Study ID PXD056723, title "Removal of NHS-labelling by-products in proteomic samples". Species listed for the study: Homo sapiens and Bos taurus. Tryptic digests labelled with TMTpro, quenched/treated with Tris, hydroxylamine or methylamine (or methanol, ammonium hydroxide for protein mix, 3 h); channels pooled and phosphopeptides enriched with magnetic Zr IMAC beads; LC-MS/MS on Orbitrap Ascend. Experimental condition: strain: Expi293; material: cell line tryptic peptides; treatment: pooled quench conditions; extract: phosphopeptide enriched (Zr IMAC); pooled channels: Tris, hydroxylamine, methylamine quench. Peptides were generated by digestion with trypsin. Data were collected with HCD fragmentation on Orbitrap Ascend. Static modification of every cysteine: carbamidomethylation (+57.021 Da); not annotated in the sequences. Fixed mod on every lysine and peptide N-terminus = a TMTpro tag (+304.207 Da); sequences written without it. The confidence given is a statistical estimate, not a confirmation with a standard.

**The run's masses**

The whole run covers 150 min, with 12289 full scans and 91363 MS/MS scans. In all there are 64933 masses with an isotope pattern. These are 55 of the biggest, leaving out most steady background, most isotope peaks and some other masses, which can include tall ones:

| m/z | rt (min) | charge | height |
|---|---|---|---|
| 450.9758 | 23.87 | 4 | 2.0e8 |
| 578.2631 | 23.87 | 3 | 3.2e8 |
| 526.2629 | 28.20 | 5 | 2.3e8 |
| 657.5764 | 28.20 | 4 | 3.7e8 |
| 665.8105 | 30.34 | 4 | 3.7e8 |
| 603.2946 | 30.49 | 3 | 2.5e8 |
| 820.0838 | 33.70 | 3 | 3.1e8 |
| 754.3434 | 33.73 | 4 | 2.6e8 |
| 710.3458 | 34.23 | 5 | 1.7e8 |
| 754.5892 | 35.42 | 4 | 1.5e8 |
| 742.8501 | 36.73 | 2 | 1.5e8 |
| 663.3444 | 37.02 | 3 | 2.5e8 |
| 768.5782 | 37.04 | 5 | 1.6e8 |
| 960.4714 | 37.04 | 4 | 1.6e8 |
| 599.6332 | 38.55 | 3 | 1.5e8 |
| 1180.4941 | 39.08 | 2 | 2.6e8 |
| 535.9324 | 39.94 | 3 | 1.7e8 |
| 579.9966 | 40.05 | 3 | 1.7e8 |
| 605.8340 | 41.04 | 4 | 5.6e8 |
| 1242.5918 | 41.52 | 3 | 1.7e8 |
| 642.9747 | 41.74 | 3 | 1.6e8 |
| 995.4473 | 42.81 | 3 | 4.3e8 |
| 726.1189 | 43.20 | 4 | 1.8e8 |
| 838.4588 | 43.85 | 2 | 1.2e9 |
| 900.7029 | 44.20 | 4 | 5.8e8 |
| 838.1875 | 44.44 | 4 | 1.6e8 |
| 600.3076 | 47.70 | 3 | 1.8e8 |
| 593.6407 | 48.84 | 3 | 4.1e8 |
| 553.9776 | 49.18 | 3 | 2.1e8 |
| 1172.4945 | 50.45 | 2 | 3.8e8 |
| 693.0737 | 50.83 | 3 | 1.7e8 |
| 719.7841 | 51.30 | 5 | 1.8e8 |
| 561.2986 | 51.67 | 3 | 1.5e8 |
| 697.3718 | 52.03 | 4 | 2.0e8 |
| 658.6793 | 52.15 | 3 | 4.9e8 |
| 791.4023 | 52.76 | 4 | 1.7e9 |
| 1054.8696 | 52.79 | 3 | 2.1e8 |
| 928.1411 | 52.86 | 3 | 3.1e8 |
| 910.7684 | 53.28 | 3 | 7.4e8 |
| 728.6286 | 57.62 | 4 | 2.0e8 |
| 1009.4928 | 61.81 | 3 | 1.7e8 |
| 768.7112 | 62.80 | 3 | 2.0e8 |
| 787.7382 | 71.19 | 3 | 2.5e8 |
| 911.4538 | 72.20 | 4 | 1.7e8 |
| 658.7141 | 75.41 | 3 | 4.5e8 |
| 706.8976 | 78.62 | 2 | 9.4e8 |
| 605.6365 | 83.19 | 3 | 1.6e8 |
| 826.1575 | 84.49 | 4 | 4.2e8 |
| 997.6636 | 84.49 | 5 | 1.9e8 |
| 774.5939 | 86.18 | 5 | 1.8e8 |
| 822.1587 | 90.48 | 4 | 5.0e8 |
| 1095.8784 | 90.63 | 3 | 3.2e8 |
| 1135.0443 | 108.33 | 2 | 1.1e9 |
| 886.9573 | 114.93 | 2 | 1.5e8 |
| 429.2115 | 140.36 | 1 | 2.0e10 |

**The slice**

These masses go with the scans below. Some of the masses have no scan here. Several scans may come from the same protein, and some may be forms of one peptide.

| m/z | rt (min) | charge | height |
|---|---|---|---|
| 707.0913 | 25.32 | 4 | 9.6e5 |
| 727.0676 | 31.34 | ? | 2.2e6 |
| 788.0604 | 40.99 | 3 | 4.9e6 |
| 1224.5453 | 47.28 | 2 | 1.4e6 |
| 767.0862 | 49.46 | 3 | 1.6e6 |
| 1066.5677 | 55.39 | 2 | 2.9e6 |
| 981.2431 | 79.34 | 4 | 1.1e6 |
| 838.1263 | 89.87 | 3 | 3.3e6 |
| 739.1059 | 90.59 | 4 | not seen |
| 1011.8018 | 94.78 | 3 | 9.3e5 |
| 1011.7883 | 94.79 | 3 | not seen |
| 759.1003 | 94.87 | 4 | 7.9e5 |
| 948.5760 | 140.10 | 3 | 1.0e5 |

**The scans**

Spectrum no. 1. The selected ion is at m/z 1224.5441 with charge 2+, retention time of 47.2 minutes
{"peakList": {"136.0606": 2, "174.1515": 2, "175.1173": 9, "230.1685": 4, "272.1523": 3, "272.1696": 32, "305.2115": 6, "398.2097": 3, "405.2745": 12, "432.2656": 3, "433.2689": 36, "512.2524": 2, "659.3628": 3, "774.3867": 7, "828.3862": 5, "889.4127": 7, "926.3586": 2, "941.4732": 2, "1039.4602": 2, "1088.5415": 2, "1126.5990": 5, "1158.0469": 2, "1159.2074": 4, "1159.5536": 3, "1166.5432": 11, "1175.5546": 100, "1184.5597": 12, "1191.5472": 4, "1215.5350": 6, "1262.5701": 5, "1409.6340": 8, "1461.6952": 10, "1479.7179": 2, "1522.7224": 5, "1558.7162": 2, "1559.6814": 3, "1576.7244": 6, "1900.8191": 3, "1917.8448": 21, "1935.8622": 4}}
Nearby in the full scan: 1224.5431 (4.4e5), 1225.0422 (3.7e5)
Candidate peptides:
1. QPEDDSSQAFISTQNGS(+79.97)PR (prob. 99%)
Protein: Membrane-associated guanylate kinase, WW and PDZ domain-containing protein 3 (MAGI3, Q5TCQ9)
Marked peaks: y1 175.1173, y2 272.1696, whole tag 305.2115, y4-H3PO4 398.2097, a1 405.2745, b1 433.2689, y5-H3PO4 512.2524, b3 659.3628, b4 774.3867, y8-H3PO4 828.3862, b5 889.4127, y8 926.3586, y9-H3PO4 941.4732, y10-H3PO4 1088.5415, p-H3PO4++ 1175.5546, p-H2O++ 1215.5350, b9 1262.5701, b10 1409.6340, y14-H3PO4 1461.6952, b11 1522.7224, y14 1559.6814, y15-H3PO4 1576.7244, y18-H3PO4 1917.8448, b15-NH3 1935.8622

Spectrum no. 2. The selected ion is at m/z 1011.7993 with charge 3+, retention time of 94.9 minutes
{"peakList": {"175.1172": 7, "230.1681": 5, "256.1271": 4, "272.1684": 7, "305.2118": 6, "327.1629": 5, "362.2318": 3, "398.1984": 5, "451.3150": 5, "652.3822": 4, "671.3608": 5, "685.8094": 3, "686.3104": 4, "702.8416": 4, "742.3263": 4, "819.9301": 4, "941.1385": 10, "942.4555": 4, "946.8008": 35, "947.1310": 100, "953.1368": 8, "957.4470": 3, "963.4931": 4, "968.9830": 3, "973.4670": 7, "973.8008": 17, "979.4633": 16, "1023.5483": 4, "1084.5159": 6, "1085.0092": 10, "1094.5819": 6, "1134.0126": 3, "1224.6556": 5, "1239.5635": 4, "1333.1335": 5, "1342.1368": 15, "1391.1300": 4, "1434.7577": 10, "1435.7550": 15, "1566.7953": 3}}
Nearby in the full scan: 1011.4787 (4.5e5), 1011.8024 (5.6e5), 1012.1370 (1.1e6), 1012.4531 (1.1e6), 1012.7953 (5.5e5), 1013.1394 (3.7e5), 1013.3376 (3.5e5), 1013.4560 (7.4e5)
Candidate peptides:
1. RQES(+79.97)SSS(+79.97)LEMPSGVALEEGAHVLR (prob. 15%)
2. RQES(+79.97)SS(+79.97)SLEMPSGVALEEGAHVLR (prob. 15%)
3. RQESS(+79.97)SS(+79.97)LEMPSGVALEEGAHVLR (prob. 15%)
4. RQES(+79.97)S(+79.97)SSLEMPSGVALEEGAHVLR (prob. 15%)
Too few site-determining ions to place the modification firmly.
Protein: Trafficking protein particle complex subunit 10 (TRAPPC10, P48553), if the peptide is right
Marked peaks under the best match: y1 175.1172, whole tag 305.2118, y6 652.3822, b9-H3PO4++ 685.8094, b9-H3PO4++ iso1 686.3104, y9 1023.5483, y10 1094.5819, y14 1434.7577, y14 iso1 1435.7550

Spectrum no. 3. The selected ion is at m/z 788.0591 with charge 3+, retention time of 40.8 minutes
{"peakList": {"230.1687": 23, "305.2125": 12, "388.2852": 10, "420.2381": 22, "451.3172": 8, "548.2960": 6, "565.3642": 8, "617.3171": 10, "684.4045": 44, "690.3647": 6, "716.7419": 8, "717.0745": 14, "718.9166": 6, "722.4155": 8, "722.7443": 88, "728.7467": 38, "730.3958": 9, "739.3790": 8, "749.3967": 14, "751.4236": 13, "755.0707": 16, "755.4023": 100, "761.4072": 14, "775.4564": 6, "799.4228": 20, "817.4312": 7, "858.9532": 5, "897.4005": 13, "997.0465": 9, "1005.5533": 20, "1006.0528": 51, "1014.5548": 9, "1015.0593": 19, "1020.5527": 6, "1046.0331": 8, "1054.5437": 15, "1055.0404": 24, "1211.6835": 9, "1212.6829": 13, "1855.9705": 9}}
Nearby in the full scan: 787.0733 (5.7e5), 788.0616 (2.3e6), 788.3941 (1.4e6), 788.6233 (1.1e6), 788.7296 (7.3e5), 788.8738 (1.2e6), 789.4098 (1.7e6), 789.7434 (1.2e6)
Candidate peptides:
1. DQS(+79.97)LS(+79.97)PSKGENK (prob. 95%)
Protein: Membrane-associated guanylate kinase, WW and PDZ domain-containing protein 3 (MAGI3, Q5TCQ9)
Marked peaks: whole tag 305.2125, b1 420.2381, y1 451.3172, b2 548.2960, y2 565.3642, b3-H3PO4 617.3171, y7++ 684.4045, y8-H3PO4++ 718.9166, b4-H3PO4 730.3958, y4 751.4236, p-H3PO4+++ 755.4023, y9-H3PO4++ 775.4564, y10-H3PO4++ 858.9532, b5-H3PO4 897.4005

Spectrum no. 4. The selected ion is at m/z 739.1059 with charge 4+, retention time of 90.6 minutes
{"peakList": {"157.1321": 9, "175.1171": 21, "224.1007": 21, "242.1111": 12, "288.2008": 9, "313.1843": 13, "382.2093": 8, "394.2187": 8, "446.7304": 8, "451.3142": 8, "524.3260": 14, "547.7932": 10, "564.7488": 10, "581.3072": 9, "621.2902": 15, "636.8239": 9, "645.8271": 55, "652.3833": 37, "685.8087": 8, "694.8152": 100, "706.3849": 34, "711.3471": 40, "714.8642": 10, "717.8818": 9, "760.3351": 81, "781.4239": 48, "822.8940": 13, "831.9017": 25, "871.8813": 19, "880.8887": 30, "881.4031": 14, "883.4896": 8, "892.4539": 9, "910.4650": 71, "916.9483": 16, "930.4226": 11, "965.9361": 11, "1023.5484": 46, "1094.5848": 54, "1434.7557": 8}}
Candidate peptides:
1. RQES(+79.97)SSSLEMPSGVALEEGAHVLR (prob. 80%)
2. RQESS(+79.97)SSLEMPSGVALEEGAHVLR (prob. 10%)
3. RQESSS(+79.97)SLEMPSGVALEEGAHVLR (prob. 5%)
Too few site-determining ions to place the modification firmly.
Protein: Trafficking protein particle complex subunit 10 (TRAPPC10, P48553)
Marked peaks under the best match: y1 175.1171, int(PSG-H2O) 224.1007, int(PSG) 242.1111, y2 288.2008, y7-H2O++ 382.2093, b4-H3PO4++ 394.2187, y8-H2O++ 446.7304, y4 524.3260, y10++ 547.7932, b7-H2O++ 564.7488, b8-H3PO4++ 581.3072, b8-H2O++ 621.2902, b9-H3PO4++ 645.8271, y6 652.3833, b9-H2O++ 685.8087, b9++ 694.8152, b10-H3PO4++ 711.3471, y14++ 717.8818, b10++ 760.3351, y7 781.4239, b13-H3PO4++ 831.9017, b13-H2O++ 871.8813, b13++ 880.8887, y8-H2O 892.4539, y8 910.4650, b15-H3PO4++ 916.9483, b14++ 930.4226, b15++ 965.9361, y9 1023.5484, y10 1094.5848, y14 1434.7557

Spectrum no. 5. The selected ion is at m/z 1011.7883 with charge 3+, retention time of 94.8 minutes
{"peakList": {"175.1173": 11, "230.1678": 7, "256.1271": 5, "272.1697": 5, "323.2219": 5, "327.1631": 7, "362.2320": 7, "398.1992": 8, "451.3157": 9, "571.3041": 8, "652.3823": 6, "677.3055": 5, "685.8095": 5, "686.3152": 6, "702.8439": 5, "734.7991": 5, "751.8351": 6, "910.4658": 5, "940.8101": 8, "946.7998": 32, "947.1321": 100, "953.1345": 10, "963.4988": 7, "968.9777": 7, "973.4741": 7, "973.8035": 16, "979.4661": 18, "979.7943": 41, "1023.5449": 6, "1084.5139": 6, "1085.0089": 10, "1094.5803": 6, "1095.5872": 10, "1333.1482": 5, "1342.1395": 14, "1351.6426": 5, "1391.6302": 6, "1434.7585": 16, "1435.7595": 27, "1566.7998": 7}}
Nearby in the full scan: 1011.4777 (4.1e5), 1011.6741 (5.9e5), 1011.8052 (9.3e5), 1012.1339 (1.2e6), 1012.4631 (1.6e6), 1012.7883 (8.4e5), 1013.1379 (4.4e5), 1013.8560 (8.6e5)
Candidate peptides:
1. RQES(+79.97)SSS(+79.97)LEMPSGVALEEGAHVLR (prob. 15%)
2. RQES(+79.97)SS(+79.97)SLEMPSGVALEEGAHVLR (prob. 15%)
3. RQES(+79.97)S(+79.97)SSLEMPSGVALEEGAHVLR (prob. 15%)
4. RQESS(+79.97)SS(+79.97)LEMPSGVALEEGAHVLR (prob. 15%)
Too few site-determining ions to place the modification firmly.
Protein: Trafficking protein particle complex subunit 10 (TRAPPC10, P48553), if the peptide is right
Marked peaks under the best match: y1 175.1173, y6 652.3823, b9-H3PO4++ 685.8095, b9-H3PO4++ iso1 686.3152, b9++ 734.7991, y8 910.4658, y9 1023.5449, y10 1094.5803, y14 1434.7585, y14 iso1 1435.7595

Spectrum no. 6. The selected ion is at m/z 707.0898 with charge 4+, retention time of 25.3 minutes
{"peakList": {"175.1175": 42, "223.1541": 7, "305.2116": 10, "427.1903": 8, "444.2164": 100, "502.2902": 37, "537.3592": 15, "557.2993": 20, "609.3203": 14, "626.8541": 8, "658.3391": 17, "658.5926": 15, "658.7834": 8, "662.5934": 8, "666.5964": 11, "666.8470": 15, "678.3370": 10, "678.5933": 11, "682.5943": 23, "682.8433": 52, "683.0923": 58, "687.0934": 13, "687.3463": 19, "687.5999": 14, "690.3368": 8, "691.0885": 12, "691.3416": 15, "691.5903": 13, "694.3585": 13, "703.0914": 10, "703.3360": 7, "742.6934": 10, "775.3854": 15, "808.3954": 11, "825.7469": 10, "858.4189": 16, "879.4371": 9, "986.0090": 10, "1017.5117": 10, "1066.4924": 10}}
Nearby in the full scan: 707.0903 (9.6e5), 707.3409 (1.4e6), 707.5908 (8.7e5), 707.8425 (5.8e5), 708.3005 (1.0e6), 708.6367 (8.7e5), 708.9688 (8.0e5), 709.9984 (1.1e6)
Candidate peptides:
1. QS(+79.97)PALQHRPM(+15.99)GQSQANHIPGDR (prob. 90%)
Protein: Membrane-associated guanylate kinase, WW and PDZ domain-containing protein 3 (MAGI3, Q5TCQ9)
Marked peaks: y1 175.1175, whole tag 305.2116, y4-NH3 427.1903, y4 444.2164, b2-H3PO4 502.2902, y5 557.2993, p-H3PO4++++ 682.5943, p-H3PO4++++ iso1 682.8433, p-H3PO4++++ iso2 683.0923, p-CH4SO++++ 691.0885, p-CH4SO++++ iso1 691.3416, p-CH4SO++++ iso2 691.5903, y6 694.3585, y20+++ 742.6934, y7 808.3954, y8 879.4371, b16-H3PO4++ 1017.5117, b16++ 1066.4924

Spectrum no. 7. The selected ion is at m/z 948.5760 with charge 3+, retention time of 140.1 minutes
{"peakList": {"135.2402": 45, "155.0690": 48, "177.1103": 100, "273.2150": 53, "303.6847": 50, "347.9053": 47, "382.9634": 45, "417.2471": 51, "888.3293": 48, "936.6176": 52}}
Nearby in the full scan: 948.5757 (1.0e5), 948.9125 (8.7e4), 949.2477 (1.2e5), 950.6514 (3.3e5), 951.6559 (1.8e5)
Candidate peptides: unidentified

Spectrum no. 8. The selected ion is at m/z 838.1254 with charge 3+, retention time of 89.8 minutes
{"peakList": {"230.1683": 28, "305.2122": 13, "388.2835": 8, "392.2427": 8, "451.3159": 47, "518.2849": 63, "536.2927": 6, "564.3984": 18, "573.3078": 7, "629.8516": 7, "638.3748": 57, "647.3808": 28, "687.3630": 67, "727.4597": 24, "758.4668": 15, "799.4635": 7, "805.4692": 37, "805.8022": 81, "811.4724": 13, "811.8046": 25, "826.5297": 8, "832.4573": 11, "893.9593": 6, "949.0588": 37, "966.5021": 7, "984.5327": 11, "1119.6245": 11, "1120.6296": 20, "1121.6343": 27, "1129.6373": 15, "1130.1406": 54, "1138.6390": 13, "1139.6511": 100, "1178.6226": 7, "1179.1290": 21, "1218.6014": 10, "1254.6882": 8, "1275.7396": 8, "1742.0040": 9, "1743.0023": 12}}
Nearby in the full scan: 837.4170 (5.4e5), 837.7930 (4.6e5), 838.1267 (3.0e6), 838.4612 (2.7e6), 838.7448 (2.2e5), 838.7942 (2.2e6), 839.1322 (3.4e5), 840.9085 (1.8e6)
Candidate peptides:
1. SGS(+79.97)PKLDPSEVYLK (prob. 98%)
Protein: Membrane-associated guanylate kinase, WW and PDZ domain-containing protein 3 (MAGI3, Q5TCQ9)
Marked peaks: whole tag 305.2122, b1 392.2427, y1 451.3159, b3-H3PO4 518.2849, y2 564.3984, b5++ 573.3078, b6++ 629.8516, b7-H3PO4++ 638.3748, b7++ 687.3630, y3 727.4597, int(PKLD) 758.4668, p-H3PO4+++ 805.4692, p-H3PO4+++ iso1 805.8022, y4 826.5297, p-NH3+++ 832.4573, y11++ 949.0588, y7-H2O 1121.6343, y7 1139.6511, y8 1254.6882, b7-H3PO4 1275.7396

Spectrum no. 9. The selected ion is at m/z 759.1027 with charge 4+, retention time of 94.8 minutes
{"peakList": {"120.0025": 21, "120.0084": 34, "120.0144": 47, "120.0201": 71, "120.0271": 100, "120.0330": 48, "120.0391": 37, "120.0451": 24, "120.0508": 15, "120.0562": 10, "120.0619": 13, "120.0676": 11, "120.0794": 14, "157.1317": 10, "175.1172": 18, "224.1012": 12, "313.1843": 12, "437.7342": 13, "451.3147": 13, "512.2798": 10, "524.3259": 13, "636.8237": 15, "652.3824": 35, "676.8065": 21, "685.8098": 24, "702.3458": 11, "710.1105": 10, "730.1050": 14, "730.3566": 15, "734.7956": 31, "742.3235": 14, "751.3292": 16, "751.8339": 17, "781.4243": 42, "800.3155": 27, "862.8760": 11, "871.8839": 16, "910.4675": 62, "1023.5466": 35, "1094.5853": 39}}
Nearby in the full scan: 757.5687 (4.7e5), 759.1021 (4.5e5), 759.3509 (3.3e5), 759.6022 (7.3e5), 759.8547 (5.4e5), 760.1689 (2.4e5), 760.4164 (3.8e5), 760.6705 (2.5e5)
Candidate peptides:
1. RQESS(+79.97)SS(+79.97)LEMPSGVALEEGAHVLR (prob. 25%)
2. RQESS(+79.97)S(+79.97)SLEMPSGVALEEGAHVLR (prob. 20%)
3. RQES(+79.97)SSS(+79.97)LEMPSGVALEEGAHVLR (prob. 15%)
4. RQES(+79.97)SS(+79.97)SLEMPSGVALEEGAHVLR (prob. 15%)
Too few site-determining ions to place the modification firmly.
Protein: Trafficking protein particle complex subunit 10 (TRAPPC10, P48553), if the peptide is right
Marked peaks under the best match: y1 175.1172, b5-H3PO4++ 437.7342, y9++ 512.2798, y4 524.3259, y6 652.3824, b9-H3PO4++ 685.8098, b9++ 734.7956, b10-H3PO4++ 751.3292, b10-H3PO4++ iso1 751.8339, y7 781.4243, b10++ 800.3155, b13-H3PO4++ 871.8839, y8 910.4675, y9 1023.5466, y10 1094.5853

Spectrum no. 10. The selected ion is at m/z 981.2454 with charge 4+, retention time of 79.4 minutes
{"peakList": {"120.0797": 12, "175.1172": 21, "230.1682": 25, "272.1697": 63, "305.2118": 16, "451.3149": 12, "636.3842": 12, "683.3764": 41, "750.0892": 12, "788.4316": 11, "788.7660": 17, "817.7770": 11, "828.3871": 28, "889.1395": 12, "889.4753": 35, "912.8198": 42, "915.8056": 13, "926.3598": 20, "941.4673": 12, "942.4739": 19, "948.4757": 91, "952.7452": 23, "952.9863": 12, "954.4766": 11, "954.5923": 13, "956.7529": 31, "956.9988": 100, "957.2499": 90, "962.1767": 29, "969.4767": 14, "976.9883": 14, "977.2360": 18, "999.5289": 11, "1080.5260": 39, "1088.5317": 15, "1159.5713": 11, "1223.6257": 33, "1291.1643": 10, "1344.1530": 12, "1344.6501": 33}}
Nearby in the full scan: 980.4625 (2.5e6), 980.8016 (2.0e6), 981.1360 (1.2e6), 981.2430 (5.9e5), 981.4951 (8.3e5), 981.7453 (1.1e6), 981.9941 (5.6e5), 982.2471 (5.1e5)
Compared with scan 1, the neutral mass is about 1473.88 Da heavier. Recurring here: that scan's y1, y2 and y8.
Candidate peptides:
1. KIFYGEKQPEDDSSQAFISTQNGS(+79.97)PR (prob. 80%)
2. KIFYGEKQPEDDSSQAFIS(+79.97)TQNGSPR (prob. 5%)
Too few site-determining ions to place the modification firmly.
Protein: Membrane-associated guanylate kinase, WW and PDZ domain-containing protein 3 (MAGI3, Q5TCQ9)
Marked peaks under the best match: immonium F 120.0797, y1 175.1172, y2 272.1697, whole tag 305.2118, b8+++ 636.3842, b11+++ 750.0892, b12+++ 788.4316, b12+++ iso1 788.7660, y8-H3PO4 828.3871, b15+++ 889.1395, b15+++ iso1 889.4753, b16+++ 912.8198, y8 926.3598, y9-H3PO4 941.4673, p-H3PO4++++ 956.7529, p-H3PO4++++ iso1 956.9988, p-H3PO4++++ iso2 957.2499, p-NH3++++ 976.9883, p-NH3++++ iso1 977.2360, b18+++ 999.5289, y10-H3PO4 1088.5317, y11-H3PO4 1159.5713

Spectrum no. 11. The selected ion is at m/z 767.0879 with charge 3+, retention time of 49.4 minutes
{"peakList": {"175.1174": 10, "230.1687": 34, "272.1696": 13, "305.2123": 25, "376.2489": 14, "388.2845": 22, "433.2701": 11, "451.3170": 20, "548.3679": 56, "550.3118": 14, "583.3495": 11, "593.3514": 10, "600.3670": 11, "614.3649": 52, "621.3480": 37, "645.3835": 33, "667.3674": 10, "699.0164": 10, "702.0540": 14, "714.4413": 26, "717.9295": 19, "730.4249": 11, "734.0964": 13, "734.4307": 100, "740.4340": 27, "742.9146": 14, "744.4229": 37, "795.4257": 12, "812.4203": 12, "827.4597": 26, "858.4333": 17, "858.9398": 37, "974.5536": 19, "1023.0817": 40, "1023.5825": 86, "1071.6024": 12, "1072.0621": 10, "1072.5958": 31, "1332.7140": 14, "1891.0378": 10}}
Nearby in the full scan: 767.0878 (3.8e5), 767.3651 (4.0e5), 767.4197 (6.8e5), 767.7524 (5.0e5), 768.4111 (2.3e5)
Candidate peptides:
1. AYQQKPYPS(+79.97)PK (prob. 99%)
Protein: Homeobox protein cut-like 1 (CUX1, P39880)
Marked peaks: whole tag 305.2123, b1 376.2489, y1 451.3170, y2 548.3679, b5++ 614.3649, b3 667.3674, y4-H3PO4 714.4413, p-H3PO4+++ 734.4307, b7++ 744.4229, b4 795.4257, y4 812.4203, b9-H3PO4++ 827.4597, y6-H3PO4 974.5536

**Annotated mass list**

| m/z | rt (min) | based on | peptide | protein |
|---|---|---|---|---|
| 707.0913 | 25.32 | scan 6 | QS(+79.97)PALQHRPM(+15.99)GQSQANHIPGDR | MAGI3 |
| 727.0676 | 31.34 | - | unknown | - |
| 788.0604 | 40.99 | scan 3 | DQS(+79.97)LS(+79.97)PSKGENK | MAGI3 |
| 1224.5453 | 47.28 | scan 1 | QPEDDSSQAFISTQNGS(+79.97)PR | MAGI3 |
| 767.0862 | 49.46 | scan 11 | AYQQKPYPS(+79.97)PK | CUX1 |
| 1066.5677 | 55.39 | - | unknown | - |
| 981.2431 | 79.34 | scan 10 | KIFYGEKQPEDDSSQAFISTQNGS(+79.97)PR (site uncertain) | MAGI3 |
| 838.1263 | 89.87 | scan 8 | SGS(+79.97)PKLDPSEVYLK | MAGI3 |
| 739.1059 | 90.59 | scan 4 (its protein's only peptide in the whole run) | RQES(+79.97)SSSLEMPSGVALEEGAHVLR (site uncertain) | TRAPPC10 (rests on one peptide) |
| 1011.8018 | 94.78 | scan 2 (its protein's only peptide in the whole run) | RQES(+79.97)SSS(+79.97)LEMPSGVALEEGAHVLR (only a guess) | TRAPPC10, if the peptide is right (rests on one peptide) |
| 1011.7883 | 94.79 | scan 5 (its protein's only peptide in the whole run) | RQES(+79.97)SSS(+79.97)LEMPSGVALEEGAHVLR (only a guess) | TRAPPC10, if the peptide is right (rests on one peptide) |
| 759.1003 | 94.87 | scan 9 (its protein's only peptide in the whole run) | RQESS(+79.97)SS(+79.97)LEMPSGVALEEGAHVLR (only a guess) | TRAPPC10, if the peptide is right (rests on one peptide) |
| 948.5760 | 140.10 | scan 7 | unknown | - |

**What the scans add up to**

- Scans 1, 3, 6, 8 and 10: 5 peptides of Membrane-associated guanylate kinase, WW and PDZ domain-containing protein 3 (MAGI3, Q5TCQ9). These scans cover residues 697-710, 809-834, 952-973 and 1253-1264 of its 1481 residues.